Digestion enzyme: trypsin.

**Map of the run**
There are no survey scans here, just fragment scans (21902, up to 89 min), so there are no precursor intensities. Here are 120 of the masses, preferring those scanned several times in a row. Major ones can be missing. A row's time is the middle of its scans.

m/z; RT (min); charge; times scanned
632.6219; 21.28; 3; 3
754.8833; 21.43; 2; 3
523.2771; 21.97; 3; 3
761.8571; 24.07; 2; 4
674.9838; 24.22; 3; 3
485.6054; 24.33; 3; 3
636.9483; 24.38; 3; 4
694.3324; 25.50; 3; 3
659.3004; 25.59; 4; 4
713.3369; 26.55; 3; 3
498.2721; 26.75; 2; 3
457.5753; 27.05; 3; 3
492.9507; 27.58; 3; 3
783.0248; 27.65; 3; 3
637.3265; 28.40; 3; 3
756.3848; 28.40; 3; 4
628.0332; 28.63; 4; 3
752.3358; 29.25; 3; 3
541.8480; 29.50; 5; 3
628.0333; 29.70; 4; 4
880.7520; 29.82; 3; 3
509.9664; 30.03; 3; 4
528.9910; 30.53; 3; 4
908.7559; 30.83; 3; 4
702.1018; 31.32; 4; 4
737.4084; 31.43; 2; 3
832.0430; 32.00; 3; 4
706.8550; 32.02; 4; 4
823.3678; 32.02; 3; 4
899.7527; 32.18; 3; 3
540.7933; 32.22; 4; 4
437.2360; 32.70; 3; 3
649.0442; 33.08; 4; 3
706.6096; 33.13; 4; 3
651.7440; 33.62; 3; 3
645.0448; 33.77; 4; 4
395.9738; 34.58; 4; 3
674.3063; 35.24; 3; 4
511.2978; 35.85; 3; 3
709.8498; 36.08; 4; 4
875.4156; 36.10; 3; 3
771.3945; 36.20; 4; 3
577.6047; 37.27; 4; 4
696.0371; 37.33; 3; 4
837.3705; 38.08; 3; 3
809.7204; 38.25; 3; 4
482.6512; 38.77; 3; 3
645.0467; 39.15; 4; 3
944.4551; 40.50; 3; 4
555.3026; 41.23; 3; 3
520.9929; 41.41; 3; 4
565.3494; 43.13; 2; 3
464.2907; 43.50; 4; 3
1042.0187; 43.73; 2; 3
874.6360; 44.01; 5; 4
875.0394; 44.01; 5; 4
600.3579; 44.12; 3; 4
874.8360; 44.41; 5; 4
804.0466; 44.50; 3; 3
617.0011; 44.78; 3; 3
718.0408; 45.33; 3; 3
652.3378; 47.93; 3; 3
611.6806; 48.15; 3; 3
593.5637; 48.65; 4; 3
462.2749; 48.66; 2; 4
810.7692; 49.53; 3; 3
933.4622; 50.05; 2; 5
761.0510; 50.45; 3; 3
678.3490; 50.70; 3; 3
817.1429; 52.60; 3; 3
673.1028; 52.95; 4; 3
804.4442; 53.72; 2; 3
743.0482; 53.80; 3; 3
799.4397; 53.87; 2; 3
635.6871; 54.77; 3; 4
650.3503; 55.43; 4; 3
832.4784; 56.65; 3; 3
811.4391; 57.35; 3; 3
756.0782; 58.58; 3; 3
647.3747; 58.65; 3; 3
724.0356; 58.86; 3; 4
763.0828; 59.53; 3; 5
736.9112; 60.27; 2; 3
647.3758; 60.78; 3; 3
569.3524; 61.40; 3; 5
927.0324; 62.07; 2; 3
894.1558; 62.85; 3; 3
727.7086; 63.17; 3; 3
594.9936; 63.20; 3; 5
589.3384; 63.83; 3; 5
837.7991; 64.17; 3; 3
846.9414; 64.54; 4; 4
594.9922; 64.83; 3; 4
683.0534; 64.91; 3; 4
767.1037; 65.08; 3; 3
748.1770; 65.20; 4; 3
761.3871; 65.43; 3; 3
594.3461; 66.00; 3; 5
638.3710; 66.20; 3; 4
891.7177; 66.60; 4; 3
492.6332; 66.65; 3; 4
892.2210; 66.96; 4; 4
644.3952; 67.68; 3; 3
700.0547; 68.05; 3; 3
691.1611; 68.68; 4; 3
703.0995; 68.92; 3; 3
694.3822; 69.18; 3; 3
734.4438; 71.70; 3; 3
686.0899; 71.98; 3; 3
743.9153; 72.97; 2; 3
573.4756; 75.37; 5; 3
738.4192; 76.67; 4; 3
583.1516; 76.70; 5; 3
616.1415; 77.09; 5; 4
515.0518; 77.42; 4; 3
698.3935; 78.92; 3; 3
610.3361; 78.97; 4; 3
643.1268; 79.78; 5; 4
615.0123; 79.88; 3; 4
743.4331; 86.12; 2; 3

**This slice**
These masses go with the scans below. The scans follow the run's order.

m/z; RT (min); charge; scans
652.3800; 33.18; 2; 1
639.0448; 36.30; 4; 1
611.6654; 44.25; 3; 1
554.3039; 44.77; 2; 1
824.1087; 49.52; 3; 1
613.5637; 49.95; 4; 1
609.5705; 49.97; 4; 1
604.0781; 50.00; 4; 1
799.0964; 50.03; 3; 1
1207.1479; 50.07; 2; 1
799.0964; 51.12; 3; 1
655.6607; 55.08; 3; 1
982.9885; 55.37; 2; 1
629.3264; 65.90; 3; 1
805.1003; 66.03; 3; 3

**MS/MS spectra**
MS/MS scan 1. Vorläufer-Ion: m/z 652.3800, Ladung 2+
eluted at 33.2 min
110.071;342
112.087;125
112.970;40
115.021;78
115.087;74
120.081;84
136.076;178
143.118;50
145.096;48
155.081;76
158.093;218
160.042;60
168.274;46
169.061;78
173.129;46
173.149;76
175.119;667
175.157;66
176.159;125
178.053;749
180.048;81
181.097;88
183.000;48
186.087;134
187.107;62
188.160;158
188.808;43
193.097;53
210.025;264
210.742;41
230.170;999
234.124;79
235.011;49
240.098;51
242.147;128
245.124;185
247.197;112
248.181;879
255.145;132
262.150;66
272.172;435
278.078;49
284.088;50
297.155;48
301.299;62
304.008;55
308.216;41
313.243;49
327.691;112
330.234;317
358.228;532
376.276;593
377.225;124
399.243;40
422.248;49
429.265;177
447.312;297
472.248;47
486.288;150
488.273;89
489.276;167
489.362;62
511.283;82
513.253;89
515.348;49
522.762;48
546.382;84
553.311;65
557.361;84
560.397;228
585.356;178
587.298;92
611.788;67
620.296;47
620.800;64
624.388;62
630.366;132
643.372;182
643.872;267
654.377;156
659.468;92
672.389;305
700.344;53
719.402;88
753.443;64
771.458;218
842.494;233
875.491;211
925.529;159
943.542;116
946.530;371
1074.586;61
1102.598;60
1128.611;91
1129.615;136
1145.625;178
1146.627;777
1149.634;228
Rank 1: (tmt)-QAGVSVATVSR
Estimated probability: 0.99
Competing matches: n/a
Fragment assignments: 112.087 [Imm-R-NH3], 158.093 [y(1)-NH3], 175.119 [y(1)], 230.170 [whole tag], 245.124 [y(2)-NH3], 262.150 [y(2)], 330.234 [a(1)], 358.228 [b(1)], 429.265 [b(2)], 486.288 [b(3)], 557.361 [a(4)], 585.356 [b(4)], 643.372 [precursor-H2O^2], 643.872 [precursor-NH3^2], 654.377 [b(5)-H2O], 672.389 [b(5)], 719.402 [y(7)], 753.443 [b(6)-H2O], 771.458 [b(6)], 842.494 [b(7)], 875.491 [y(9)], 925.529 [b(8)-H2O], 943.542 [b(8)], 946.530 [y(10)]

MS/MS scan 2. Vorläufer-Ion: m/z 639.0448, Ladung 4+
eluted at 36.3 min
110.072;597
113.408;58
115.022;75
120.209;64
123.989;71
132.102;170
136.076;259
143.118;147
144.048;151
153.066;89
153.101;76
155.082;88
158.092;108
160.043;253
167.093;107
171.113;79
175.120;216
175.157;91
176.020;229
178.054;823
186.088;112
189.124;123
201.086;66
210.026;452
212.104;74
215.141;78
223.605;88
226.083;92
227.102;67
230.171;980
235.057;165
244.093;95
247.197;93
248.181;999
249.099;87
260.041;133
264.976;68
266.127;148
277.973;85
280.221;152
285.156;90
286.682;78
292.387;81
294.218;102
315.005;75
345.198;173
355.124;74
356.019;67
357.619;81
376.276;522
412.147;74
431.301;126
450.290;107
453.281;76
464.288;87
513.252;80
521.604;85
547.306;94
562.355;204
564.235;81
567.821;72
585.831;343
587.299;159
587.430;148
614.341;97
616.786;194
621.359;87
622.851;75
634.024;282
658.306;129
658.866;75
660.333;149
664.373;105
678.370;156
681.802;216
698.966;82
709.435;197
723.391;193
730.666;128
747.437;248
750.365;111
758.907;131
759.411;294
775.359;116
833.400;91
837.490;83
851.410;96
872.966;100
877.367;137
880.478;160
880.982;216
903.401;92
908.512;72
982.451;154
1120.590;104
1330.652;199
Rank 1: unidentified

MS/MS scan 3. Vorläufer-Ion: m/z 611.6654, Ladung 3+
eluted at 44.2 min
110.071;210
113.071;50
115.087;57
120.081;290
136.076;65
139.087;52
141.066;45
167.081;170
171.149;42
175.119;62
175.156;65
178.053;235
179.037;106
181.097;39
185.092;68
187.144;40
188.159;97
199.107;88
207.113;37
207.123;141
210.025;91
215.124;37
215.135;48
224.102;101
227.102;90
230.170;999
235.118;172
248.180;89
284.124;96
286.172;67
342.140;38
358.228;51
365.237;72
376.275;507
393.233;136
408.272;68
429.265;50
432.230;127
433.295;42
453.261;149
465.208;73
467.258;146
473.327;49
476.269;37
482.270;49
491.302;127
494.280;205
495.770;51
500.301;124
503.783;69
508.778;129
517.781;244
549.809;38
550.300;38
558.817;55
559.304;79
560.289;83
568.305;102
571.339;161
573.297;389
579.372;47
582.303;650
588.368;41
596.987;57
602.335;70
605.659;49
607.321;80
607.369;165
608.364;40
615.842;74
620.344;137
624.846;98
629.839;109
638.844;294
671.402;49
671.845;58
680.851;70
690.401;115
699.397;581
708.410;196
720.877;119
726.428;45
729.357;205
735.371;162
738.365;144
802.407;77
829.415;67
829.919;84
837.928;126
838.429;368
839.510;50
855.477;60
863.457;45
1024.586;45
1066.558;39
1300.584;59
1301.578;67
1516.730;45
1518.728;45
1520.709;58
Rank 1: (tmt)-YTITFSRDEDK(tmt)
Estimated probability: 0.99
Competing matches: n/a
Fragment assignments: 120.081 [Imm-F], 136.076 [Imm-Y], 230.170 [whole tag], 365.237 [a(1)], 376.275 [y(1)], 393.233 [b(1)], 476.269 [b(2)-H2O], 491.302 [y(2)], 494.280 [b(2)], 549.809 [b(7)^2], 579.372 [a(3)], 602.335 [y(3)-H2O], 605.659 [precursor-H2O^3], 607.321 [b(8)^2], 607.369 [b(3)], 620.344 [y(3)], 671.845 [b(9)^2], 690.401 [b(4)-H2O], 708.410 [b(4)], 720.877 [y(10)^2], 729.357 [b(10)^2], 735.371 [y(4)], 855.477 [b(5)]

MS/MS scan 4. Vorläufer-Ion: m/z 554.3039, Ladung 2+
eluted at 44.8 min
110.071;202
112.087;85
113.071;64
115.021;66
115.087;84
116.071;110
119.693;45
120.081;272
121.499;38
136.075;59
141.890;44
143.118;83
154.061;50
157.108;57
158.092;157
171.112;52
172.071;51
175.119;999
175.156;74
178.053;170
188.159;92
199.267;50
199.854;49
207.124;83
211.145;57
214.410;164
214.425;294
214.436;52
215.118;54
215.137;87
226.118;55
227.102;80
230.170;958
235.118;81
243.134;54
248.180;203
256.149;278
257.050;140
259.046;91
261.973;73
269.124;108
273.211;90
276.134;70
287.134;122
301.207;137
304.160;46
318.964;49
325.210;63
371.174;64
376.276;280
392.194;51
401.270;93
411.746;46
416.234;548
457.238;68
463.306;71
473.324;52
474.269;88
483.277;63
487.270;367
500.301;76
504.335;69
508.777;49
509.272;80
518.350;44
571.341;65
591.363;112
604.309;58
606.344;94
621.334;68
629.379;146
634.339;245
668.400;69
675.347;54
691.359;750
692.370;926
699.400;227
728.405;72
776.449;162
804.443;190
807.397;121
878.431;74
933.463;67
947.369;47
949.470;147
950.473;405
Rank 1: (tmt)-ADAFGLER
Estimated probability: 0.99
Competing matches: n/a
Fragment assignments: 112.087 [Imm-R-NH3], 120.081 [Imm-F], 143.118 [internal GL-CO], 157.108 [y(1)-H2O], 158.092 [y(1)-NH3], 171.112 [internal GL], 175.119 [y(1)], 215.137 [internal LE-CO], 230.170 [whole tag], 243.134 [internal LE], 273.211 [a(1)], 276.134 [internal AFG], 287.134 [y(2)-NH3], 301.207 [b(1)], 304.160 [y(2)], 416.234 [b(2)], 457.238 [y(4)-NH3], 474.269 [y(4)], 487.270 [b(3)], 604.309 [y(5)-NH3], 606.344 [a(4)], 621.334 [y(5)], 634.339 [b(4)], 675.347 [y(6)-NH3], 691.359 [b(5)], 692.370 [y(6)], 776.449 [a(6)], 804.443 [b(6)], 807.397 [y(7)]

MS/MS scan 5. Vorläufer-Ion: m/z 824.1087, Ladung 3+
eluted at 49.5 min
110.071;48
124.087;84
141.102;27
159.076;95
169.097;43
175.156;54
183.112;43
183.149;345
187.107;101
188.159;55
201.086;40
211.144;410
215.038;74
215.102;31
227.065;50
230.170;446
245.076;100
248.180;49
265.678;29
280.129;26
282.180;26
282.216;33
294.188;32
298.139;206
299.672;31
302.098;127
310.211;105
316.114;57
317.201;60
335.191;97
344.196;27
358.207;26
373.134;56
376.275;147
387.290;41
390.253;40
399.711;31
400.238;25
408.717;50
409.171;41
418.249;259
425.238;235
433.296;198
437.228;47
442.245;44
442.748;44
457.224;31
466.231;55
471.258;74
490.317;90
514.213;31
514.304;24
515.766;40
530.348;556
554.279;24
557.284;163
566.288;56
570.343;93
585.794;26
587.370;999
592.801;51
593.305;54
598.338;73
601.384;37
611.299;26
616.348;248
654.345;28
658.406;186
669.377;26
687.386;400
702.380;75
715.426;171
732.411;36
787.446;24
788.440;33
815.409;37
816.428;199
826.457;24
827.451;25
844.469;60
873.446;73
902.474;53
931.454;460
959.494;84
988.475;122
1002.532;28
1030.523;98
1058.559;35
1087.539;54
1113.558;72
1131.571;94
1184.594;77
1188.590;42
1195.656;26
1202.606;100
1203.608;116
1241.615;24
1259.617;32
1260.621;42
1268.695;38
Rank 1: (tmt)-STPTAEDVTAPLVDE(cam)GAPGK(tmt)
Estimated probability: 0.35
Competing matches: none of these [0.65]
Fragment assignments: 230.170 [whole tag], 265.678 [y(3)^2], 282.180 [internal APL], 310.211 [internal PLV], 316.114 [internal AED], 317.201 [b(1)], 376.275 [y(1)], 390.253 [a(2)], 400.238 [b(2)-H2O], 418.249 [b(2)], 425.238 [internal PLVD], 433.296 [y(2)], 514.213 [internal PTAED], 530.348 [y(3)], 598.338 [b(4)-H2O], 601.384 [y(4)], 611.299 [internal PLVDE(cam)], 616.348 [b(4)], 658.406 [y(5)], 669.377 [b(5)-H2O], 687.386 [b(5)], 816.428 [b(6)], 826.457 [y(6)-H2O], 827.451 [y(6)-NH3], 844.469 [y(6)], 931.454 [b(7)], 959.494 [y(7)], 1002.532 [a(8)], 1030.523 [b(8)], 1058.559 [y(8)], 1113.558 [b(9)-H2O], 1131.571 [b(9)], 1184.594 [b(10)-H2O], 1202.606 [b(10)], 1203.608 [b(10) M+1], 1268.695 [y(10)]

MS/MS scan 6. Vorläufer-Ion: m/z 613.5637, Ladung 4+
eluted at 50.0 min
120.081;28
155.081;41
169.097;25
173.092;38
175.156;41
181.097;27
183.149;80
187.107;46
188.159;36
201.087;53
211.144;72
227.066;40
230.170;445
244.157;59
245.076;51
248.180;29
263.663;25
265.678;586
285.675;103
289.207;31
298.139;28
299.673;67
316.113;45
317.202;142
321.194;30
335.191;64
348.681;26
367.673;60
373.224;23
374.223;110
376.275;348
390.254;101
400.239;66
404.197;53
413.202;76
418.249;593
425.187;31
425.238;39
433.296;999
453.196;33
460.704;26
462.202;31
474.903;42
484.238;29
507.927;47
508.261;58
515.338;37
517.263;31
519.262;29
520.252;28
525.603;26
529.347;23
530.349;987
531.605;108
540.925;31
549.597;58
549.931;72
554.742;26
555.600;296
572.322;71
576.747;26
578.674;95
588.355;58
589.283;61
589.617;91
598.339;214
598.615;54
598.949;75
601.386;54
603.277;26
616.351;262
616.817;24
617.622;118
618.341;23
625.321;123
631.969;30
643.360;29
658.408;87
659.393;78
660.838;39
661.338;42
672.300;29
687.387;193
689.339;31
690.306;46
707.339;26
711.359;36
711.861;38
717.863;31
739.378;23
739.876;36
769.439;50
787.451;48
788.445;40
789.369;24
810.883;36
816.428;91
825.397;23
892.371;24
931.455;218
Rank 1: (tmt)-STPTAEDVTAPLVDEGAPGK(tmt), carrying a calcium ion in place of two protons (+37.947 Da) at an undetermined site
Estimated probability: 0.90
Competing matches: n/a
Fragment assignments: 155.081 [internal PG], 169.097 [internal AP], 173.092 [internal TA], 183.149 [internal PL-CO], 201.087 [internal AE], 211.144 [internal PL], 227.066 [internal ED-H2O], 230.170 [whole tag], 245.076 [internal ED], 265.678 [y(3)^2], 289.207 [a(1)], 316.113 [internal AED], 317.202 [b(1)], 321.194 [y(5)-NH3^2], 376.275 [y(1)], 390.254 [a(2)], 400.239 [b(2)-H2O], 404.197 [y(6)-H2O^2], 413.202 [y(6)^2], 418.249 [b(2)], 425.238 [internal PLVD], 433.296 [y(2)], 462.202 [y(7)-NH3^2], 520.252 [y(8)^2], 530.349 [y(3)], 588.355 [a(4)], 598.339 [b(4)-H2O], 601.386 [y(4)], 616.351 [b(4)], 625.321 [y(10)^2], 658.408 [y(5)], 659.393 [a(5)], 660.838 [y(11)^2], 661.338 [y(11)^2 M+1], 687.387 [b(5)], 711.359 [y(12)^2], 711.861 [y(12)^2 M+1], 816.428 [b(6)], 825.397 [y(6)], 931.455 [b(7)]

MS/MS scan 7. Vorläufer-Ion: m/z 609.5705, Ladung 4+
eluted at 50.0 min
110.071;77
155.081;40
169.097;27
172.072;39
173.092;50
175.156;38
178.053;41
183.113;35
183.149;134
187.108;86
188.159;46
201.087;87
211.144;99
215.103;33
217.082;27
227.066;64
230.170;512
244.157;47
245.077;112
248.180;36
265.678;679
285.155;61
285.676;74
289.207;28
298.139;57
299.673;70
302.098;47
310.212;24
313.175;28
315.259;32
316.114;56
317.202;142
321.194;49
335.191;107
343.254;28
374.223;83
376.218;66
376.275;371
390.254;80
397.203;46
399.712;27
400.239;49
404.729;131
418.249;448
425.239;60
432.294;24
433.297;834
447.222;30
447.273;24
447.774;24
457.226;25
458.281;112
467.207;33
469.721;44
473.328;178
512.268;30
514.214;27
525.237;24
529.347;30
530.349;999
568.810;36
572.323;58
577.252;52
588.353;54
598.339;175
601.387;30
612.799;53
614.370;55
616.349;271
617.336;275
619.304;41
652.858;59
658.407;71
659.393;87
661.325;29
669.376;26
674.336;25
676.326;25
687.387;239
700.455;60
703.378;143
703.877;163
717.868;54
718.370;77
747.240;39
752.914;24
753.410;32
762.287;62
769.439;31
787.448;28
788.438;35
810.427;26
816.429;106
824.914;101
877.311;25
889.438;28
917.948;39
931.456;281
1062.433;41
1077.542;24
Compared with scan 6, this peptide measures about 15.97 Da lighter. Shared peaks include that scan's b(6), b(7), y(1), y(2), y(3), y(3)^2, y(4) and y(5). Moved by the same mass, divided by the ion's charge: that scan's y(8)^2 to 512.268, y(10)^2 to 617.336, y(11)^2 to 652.858, y(12)^2 to 703.378.
Rank 1: (tmt)-STPTAEDVTAPLVDEGAPGK(tmt) plus a sodium ion in place of a proton (+21.982 Da), site not determined
Estimated probability: 0.90
Competing matches: n/a
Fragment assignments: 155.081 [internal PG], 169.097 [internal AP], 173.092 [internal TA], 183.149 [internal PL-CO], 187.108 [internal DV-CO], 201.087 [internal AE], 211.144 [internal PL], 215.103 [internal DV], 217.082 [internal ED-CO], 227.066 [internal ED-H2O], 230.170 [whole tag], 245.077 [internal ED], 265.678 [y(3)^2], 289.207 [a(1)], 310.212 [internal PLV], 316.114 [internal AED], 317.202 [b(1)], 321.194 [y(5)-NH3^2], 376.275 [y(1)], 390.254 [a(2)], 400.239 [b(2)-H2O], 418.249 [b(2)], 433.297 [y(2)], 447.222 [internal PLVD(na)], 512.268 [y(8)^2], 514.214 [internal PTAED], 530.349 [y(3)], 568.810 [y(9)^2], 588.353 [a(4)], 598.339 [b(4)-H2O], 601.387 [y(4)], 616.349 [b(4)], 617.336 [y(10)^2], 652.858 [y(11)^2], 658.407 [y(5)], 659.393 [a(5)], 669.376 [b(5)-H2O], 687.387 [b(5)], 703.378 [y(12)^2], 703.877 [y(12)^2 M+1], 752.914 [y(13)^2], 753.410 [y(13)^2 M+1], 769.439 [y(6)-H2O], 787.448 [y(6)], 788.438 [a(6)], 810.427 [y(14)^2], 816.429 [b(6)], 931.456 [b(7)]

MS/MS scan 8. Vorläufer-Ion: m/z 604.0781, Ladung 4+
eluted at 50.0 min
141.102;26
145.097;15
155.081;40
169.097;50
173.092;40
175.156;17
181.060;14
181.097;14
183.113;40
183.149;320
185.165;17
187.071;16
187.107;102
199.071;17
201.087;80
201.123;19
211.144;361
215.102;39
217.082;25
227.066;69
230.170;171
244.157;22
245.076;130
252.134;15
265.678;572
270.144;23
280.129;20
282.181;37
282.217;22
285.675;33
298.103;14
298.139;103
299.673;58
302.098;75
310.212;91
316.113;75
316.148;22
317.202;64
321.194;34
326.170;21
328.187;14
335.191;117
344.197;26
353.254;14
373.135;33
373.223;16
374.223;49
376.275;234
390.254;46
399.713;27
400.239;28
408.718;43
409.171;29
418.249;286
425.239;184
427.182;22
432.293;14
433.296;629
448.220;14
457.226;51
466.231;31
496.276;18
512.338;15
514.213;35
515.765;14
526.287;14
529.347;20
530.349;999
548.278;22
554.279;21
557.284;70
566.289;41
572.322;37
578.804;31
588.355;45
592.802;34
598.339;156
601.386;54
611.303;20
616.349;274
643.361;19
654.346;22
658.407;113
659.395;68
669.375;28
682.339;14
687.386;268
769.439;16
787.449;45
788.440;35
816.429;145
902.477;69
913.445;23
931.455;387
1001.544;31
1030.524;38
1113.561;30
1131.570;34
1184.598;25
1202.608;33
Compared with scan 7, the neutral mass is about 21.97 Da lighter. Recurring here: that scan's b(7), y(1), y(2), y(3), y(3)^2, y(4), y(5) and y(6).
Rank 1: (tmt)-STPTAEDVTAPLVDEGAPGK(tmt)
Estimated probability: 0.99
Competing matches: n/a
Fragment assignments: 141.102 [internal AP-CO], 145.097 [internal TA-CO], 155.081 [internal PG], 169.097 [internal AP], 173.092 [internal TA], 183.113 [internal VT-H2O], 183.149 [internal PL-CO], 187.071 [internal EG], 187.107 [internal DV-CO], 201.087 [internal AE], 201.123 [internal VT], 211.144 [internal PL], 215.102 [internal DV], 217.082 [internal ED-CO], 227.066 [internal ED-H2O], 230.170 [whole tag], 245.076 [internal ED], 252.134 [internal PTA-H2O], 265.678 [y(3)^2], 270.144 [internal PTA], 282.181 [internal APL], 298.103 [internal AED-H2O], 298.139 [internal DVT-H2O], 302.098 [internal DEG], 310.212 [internal PLV], 316.113 [internal AED], 316.148 [internal DVT], 317.202 [b(1)], 321.194 [y(5)-NH3^2], 328.187 [internal LVD], 373.135 [internal DEGA], 376.275 [y(1)], 390.254 [a(2)], 400.239 [b(2)-H2O], 418.249 [b(2)], 425.239 [internal PLVD], 433.296 [y(2)], 457.226 [internal LVDE], 512.338 [y(3)-H2O], 514.213 [internal PTAED], 530.349 [y(3)], 554.279 [internal PLVDE], 588.355 [a(4)], 598.339 [b(4)-H2O], 601.386 [y(4)], 611.303 [internal PLVDEG], 616.349 [b(4)], 658.407 [y(5)], 659.395 [a(5)], 669.375 [b(5)-H2O], 687.386 [b(5)], 769.439 [y(6)-H2O], 787.449 [y(6)], 816.429 [b(6)], 902.477 [y(7)], 913.445 [b(7)-H2O], 931.455 [b(7)], 1001.544 [y(8)], 1030.524 [b(8)], 1113.561 [b(9)-H2O], 1131.570 [b(9)], 1184.598 [b(10)-H2O], 1202.608 [b(10)]

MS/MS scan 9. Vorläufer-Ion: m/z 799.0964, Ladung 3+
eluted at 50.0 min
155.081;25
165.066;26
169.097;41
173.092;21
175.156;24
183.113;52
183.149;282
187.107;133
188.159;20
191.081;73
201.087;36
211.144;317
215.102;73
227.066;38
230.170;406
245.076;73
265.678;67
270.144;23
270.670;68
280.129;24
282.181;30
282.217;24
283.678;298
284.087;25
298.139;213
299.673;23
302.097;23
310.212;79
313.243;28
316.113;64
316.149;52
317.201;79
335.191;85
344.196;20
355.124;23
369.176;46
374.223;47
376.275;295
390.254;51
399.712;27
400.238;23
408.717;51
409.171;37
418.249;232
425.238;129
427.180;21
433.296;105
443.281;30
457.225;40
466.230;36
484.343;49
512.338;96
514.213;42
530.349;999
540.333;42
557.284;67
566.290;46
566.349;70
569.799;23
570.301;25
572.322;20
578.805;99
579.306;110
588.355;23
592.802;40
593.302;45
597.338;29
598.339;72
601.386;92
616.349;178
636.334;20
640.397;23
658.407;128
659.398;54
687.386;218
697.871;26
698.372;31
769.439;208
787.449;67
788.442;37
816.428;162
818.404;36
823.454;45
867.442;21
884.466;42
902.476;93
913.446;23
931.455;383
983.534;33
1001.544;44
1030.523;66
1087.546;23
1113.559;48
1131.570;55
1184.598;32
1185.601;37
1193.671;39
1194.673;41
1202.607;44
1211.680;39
Rank 1: no confident match

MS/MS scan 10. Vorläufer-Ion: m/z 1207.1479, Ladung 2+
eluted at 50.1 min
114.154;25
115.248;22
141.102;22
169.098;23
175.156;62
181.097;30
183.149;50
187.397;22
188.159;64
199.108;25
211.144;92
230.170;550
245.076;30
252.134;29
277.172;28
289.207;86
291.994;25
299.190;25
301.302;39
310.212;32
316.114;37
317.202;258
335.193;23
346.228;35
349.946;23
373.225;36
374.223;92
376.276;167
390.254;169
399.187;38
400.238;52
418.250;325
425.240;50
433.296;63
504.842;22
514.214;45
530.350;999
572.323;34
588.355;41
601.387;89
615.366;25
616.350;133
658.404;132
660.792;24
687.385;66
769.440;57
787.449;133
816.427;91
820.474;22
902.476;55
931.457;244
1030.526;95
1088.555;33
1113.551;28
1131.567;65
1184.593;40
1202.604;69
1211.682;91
Same neutral mass as scan 8, at another charge and at about the same time. The peaks in common include scan 8's b(10), y(1), y(2), y(3), y(4), y(5), y(6) and y(7).
Rank 1: (tmt)-STPTAEDVTAPLVDEGAPGK(tmt)
Estimated probability: 0.99
Competing matches: n/a
Fragment assignments: 141.102 [internal AP-CO], 169.098 [internal AP], 181.097 [internal TP-H2O], 183.149 [internal PL-CO], 199.108 [internal TP], 211.144 [internal PL], 230.170 [whole tag], 245.076 [internal ED], 289.207 [a(1)], 310.212 [internal PLV], 316.114 [internal AED], 317.202 [b(1)], 376.276 [y(1)], 390.254 [a(2)], 399.187 [internal PTAE], 400.238 [b(2)-H2O], 418.250 [b(2)], 425.240 [internal PLVD], 433.296 [y(2)], 514.214 [internal PTAED], 530.350 [y(3)], 588.355 [a(4)], 601.387 [y(4)], 616.350 [b(4)], 658.404 [y(5)], 687.385 [b(5)], 769.440 [y(6)-H2O], 787.449 [y(6)], 816.427 [b(6)], 902.476 [y(7)], 931.457 [b(7)], 1030.526 [b(8)], 1113.551 [b(9)-H2O], 1131.567 [b(9)], 1184.593 [b(10)-H2O], 1202.604 [b(10)], 1211.682 [y(10)]

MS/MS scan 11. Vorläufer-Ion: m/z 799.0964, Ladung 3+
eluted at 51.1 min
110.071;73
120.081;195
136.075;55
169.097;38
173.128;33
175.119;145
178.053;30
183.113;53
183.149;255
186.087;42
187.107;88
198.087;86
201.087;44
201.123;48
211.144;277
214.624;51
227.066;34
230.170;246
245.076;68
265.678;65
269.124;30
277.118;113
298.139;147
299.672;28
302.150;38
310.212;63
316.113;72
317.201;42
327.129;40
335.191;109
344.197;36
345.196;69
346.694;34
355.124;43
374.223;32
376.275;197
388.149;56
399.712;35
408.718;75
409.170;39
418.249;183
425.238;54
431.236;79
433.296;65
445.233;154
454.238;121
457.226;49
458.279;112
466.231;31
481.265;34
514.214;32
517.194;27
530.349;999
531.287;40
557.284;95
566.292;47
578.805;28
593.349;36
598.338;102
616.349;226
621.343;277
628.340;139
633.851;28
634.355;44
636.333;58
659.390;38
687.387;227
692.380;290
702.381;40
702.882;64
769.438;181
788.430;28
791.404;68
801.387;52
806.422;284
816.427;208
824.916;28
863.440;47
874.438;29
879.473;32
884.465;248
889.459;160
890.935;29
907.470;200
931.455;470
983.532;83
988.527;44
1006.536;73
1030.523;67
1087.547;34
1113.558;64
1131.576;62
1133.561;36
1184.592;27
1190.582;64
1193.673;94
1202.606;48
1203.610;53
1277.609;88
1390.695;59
Relative to scan 10, this peptide measures about 18.01 Da lighter. Recurring here: scan 10's b(6), b(7), b(8), b(9), b(10), y(1), y(2) and y(3). Shifted by that mass: scan 10's y(6) to 769.438, y(7) to 884.465, y(10) to 1193.673.
Rank 1: (tmt)-STPTAEDVTAPLVDE(-h2o)GAPGK(tmt)
Estimated probability: 0.80
Competing matches: (tmt)-STPTAEDVTAPLVD(-h2o)EGAPGK(tmt) [0.10]; none of these [0.10]
Positional isomers that this scan does not fully resolve.
Fragment assignments, assuming the first: 230.170 [whole tag], 265.678 [y(3)^2], 310.212 [internal PLV], 316.113 [internal AED], 317.201 [b(1)], 355.124 [internal DE(-h2o)GA], 376.275 [y(1)], 418.249 [b(2)], 425.238 [internal PLVD], 433.296 [y(2)], 514.214 [internal PTAED], 530.349 [y(3)], 598.338 [b(4)-H2O], 616.349 [b(4)], 659.390 [a(5)], 687.387 [b(5)], 769.438 [y(6)], 788.430 [a(6)], 816.427 [b(6)], 884.465 [y(7)], 931.455 [b(7)], 983.532 [y(8)], 1030.523 [b(8)], 1113.558 [b(9)-H2O], 1131.576 [b(9)], 1184.592 [b(10)-H2O], 1193.673 [y(10)], 1202.606 [b(10)], 1203.610 [b(10) M+1]

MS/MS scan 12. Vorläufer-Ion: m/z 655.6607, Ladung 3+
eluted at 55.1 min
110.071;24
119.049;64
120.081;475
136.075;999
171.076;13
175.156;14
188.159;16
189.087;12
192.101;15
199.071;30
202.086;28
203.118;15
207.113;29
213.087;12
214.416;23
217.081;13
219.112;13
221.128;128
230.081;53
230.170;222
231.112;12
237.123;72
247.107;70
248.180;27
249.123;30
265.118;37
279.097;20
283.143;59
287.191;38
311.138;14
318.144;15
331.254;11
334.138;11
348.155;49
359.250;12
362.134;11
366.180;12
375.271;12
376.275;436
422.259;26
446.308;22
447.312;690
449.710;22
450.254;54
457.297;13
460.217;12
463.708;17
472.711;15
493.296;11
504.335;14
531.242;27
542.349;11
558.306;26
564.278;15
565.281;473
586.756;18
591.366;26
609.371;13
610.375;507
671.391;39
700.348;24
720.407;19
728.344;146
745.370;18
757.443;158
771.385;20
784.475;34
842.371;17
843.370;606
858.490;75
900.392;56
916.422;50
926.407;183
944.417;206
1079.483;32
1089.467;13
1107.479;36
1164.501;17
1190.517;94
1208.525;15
Rank 1: (tmt)-GYDYDTYTFYAK(tmt)
Estimated probability: 0.99
Competing matches: n/a
Fragment assignments: 120.081 [Imm-F], 136.075 [Imm-Y], 189.087 [internal DT-CO], 199.071 [internal DT-H2O], 217.081 [internal DT], 221.128 [internal TF-CO], 230.170 [whole tag], 231.112 [internal TF-H2O], 237.123 [internal TY-CO], 247.107 [internal TY-H2O], 249.123 [internal TF], 265.118 [internal TY], 279.097 [internal YD], 283.143 [internal FY-CO], 287.191 [b(1)], 311.138 [internal FY], 359.250 [y(1)-NH3], 376.275 [y(1)], 422.259 [a(2)], 447.312 [y(2)], 450.254 [b(2)], 565.281 [b(3)], 610.375 [y(3)], 700.348 [a(4)], 728.344 [b(4)], 757.443 [y(4)], 843.370 [b(5)], 858.490 [y(5)], 916.422 [a(6)], 926.407 [b(6)-H2O], 944.417 [b(6)], 1079.483 [a(7)], 1089.467 [b(7)-H2O], 1107.479 [b(7)], 1190.517 [b(8)-H2O], 1208.525 [b(8)]

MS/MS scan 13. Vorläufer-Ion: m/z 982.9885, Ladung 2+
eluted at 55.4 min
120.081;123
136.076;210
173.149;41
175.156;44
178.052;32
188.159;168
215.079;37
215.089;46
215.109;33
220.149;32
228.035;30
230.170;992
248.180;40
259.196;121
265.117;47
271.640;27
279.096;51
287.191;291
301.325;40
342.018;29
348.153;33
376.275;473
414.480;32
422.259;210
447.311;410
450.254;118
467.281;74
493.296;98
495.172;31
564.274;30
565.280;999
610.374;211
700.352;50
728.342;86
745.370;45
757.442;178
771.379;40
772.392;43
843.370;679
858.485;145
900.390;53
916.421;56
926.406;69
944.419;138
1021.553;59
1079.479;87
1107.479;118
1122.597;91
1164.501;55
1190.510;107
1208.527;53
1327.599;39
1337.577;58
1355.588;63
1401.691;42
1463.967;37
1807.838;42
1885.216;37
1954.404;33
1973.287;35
The same neutral mass as scan 12, at another charge and at about the same time. Recurring here: that scan's b(6), b(7), b(8), y(1), y(2), y(3), y(4) and y(5).
Rank 1: (tmt)-GYDYDTYTFYAK(tmt)
Estimated probability: 0.99
Competing matches: n/a
Fragment assignments: 120.081 [Imm-F], 136.076 [Imm-Y], 230.170 [whole tag], 259.196 [a(1)], 265.117 [internal TY], 279.096 [internal YD], 287.191 [b(1)], 376.275 [y(1)], 422.259 [a(2)], 447.311 [y(2)], 450.254 [b(2)], 495.172 [internal DYDT], 565.280 [b(3)], 610.374 [y(3)], 700.352 [a(4)], 728.342 [b(4)], 757.442 [y(4)], 843.370 [b(5)], 858.485 [y(5)], 916.421 [a(6)], 926.406 [b(6)-H2O], 944.419 [b(6)], 1021.553 [y(6)], 1079.479 [a(7)], 1107.479 [b(7)], 1122.597 [y(7)], 1190.510 [b(8)-H2O], 1208.527 [b(8)], 1327.599 [a(9)], 1337.577 [b(9)-H2O], 1355.588 [b(9)]

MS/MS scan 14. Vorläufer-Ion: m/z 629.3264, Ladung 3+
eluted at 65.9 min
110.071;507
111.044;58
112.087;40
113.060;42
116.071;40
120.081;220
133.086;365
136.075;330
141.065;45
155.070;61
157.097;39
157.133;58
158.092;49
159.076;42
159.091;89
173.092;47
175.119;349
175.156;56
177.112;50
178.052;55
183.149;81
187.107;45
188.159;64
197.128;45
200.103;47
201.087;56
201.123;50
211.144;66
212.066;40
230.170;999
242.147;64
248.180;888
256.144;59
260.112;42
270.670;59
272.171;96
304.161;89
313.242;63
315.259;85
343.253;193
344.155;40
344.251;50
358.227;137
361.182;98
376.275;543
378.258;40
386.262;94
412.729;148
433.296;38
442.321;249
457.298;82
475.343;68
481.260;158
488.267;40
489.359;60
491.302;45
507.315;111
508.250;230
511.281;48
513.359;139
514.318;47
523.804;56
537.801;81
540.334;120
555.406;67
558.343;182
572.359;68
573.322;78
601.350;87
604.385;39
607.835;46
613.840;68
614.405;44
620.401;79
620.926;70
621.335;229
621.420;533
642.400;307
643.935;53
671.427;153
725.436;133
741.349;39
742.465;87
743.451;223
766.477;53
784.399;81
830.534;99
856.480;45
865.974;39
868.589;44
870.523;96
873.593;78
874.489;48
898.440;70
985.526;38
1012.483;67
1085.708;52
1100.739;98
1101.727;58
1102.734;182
Rank 1: (tmt)-IVAETMNNYLFGER
Estimated probability: 0.99
Competing matches: n/a
Fragment assignments: 112.087 [Imm-R-NH3], 120.081 [Imm-F], 136.075 [Imm-Y], 158.092 [y(1)-NH3], 175.119 [y(1)], 230.170 [whole tag], 304.161 [y(2)], 315.259 [a(1)], 343.253 [b(1)], 344.155 [y(3)-NH3], 361.182 [y(3)], 442.321 [b(2)], 508.250 [y(4)], 513.359 [b(3)], 614.405 [a(4)], 621.335 [y(5)], 642.400 [b(4)], 725.436 [b(5)-H2O], 743.451 [b(5)], 784.399 [y(6)], 856.480 [b(6)-H2O], 874.489 [b(6)], 898.440 [y(7)], 1012.483 [y(8)]

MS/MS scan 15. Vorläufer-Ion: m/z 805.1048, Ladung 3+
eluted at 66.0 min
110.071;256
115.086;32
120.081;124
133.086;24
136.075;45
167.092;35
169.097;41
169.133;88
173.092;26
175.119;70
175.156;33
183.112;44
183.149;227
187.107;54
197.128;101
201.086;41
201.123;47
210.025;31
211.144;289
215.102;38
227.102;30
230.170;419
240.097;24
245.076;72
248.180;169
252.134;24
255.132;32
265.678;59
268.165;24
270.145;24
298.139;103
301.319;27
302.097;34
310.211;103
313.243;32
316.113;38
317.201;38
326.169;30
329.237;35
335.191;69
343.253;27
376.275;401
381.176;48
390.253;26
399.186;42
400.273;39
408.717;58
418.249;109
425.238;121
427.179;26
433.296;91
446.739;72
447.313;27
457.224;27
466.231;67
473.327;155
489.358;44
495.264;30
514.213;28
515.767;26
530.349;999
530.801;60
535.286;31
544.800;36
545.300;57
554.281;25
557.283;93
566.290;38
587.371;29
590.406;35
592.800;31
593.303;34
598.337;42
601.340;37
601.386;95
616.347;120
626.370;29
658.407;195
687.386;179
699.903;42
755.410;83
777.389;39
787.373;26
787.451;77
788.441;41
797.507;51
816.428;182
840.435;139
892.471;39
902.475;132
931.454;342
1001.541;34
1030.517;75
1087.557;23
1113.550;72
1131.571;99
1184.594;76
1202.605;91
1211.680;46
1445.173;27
Same neutral mass as scan 8, in a different charge state, but 16 min later. Shared peaks include that scan's y(2), y(3), y(3)^2, y(4), y(5), y(6), y(7) and y(8).
Rank 1: (tmt)-STPTAEDVTAPLVDEGAPGK(tmt)
Estimated probability: 0.90
Competing matches: n/a
Fragment assignments: 169.097 [internal AP], 173.092 [internal TA], 183.112 [internal VT-H2O], 183.149 [internal PL-CO], 187.107 [internal DV-CO], 201.086 [internal AE], 201.123 [internal VT], 211.144 [internal PL], 215.102 [internal DV], 230.170 [whole tag], 245.076 [internal ED], 252.134 [internal PTA-H2O], 265.678 [y(3)^2], 270.145 [internal PTA], 302.097 [internal DEG], 310.211 [internal PLV], 316.113 [internal AED], 317.201 [b(1)], 376.275 [y(1)], 390.253 [a(2)], 399.186 [internal PTAE], 418.249 [b(2)], 425.238 [internal PLVD], 433.296 [y(2)], 457.224 [internal LVDE], 514.213 [internal PTAED], 530.349 [y(3)], 554.281 [internal PLVDE], 598.337 [b(4)-H2O], 601.386 [y(4)], 616.347 [b(4)], 658.407 [y(5)], 687.386 [b(5)], 787.451 [y(6)], 816.428 [b(6)], 902.475 [y(7)], 931.454 [b(7)], 1001.541 [y(8)], 1030.517 [b(8)], 1113.550 [b(9)-H2O], 1131.571 [b(9)], 1184.594 [b(10)-H2O], 1202.605 [b(10)], 1211.680 [y(10)]

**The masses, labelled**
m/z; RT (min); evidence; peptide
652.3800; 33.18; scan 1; (tmt)-QAGVSVATVSR
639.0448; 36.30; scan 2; no label
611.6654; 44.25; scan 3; (tmt)-YTITFSRDEDK(tmt)
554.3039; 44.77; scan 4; (tmt)-ADAFGLER
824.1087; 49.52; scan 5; (tmt)-STPTAEDVTAPLVDE(cam)GAPGK(tmt) (only a guess)
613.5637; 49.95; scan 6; (tmt)-STPTAEDVTAPLVDEGAPGK(tmt) and a calcium ion in place of two protons (+37.947 Da), position not fixed by the fragments
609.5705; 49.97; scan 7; (tmt)-STPTAEDVTAPLVDEGAPGK(tmt) plus a sodium ion in place of a proton (+21.982 Da), site not determined
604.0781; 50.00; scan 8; (tmt)-STPTAEDVTAPLVDEGAPGK(tmt)
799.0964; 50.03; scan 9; no label
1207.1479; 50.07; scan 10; (tmt)-STPTAEDVTAPLVDEGAPGK(tmt)
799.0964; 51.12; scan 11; (tmt)-STPTAEDVTAPLVDE(-h2o)GAPGK(tmt) (site uncertain)
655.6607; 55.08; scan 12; (tmt)-GYDYDTYTFYAK(tmt)
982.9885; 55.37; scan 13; (tmt)-GYDYDTYTFYAK(tmt)
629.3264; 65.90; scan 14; (tmt)-IVAETMNNYLFGER
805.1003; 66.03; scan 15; (tmt)-STPTAEDVTAPLVDEGAPGK(tmt)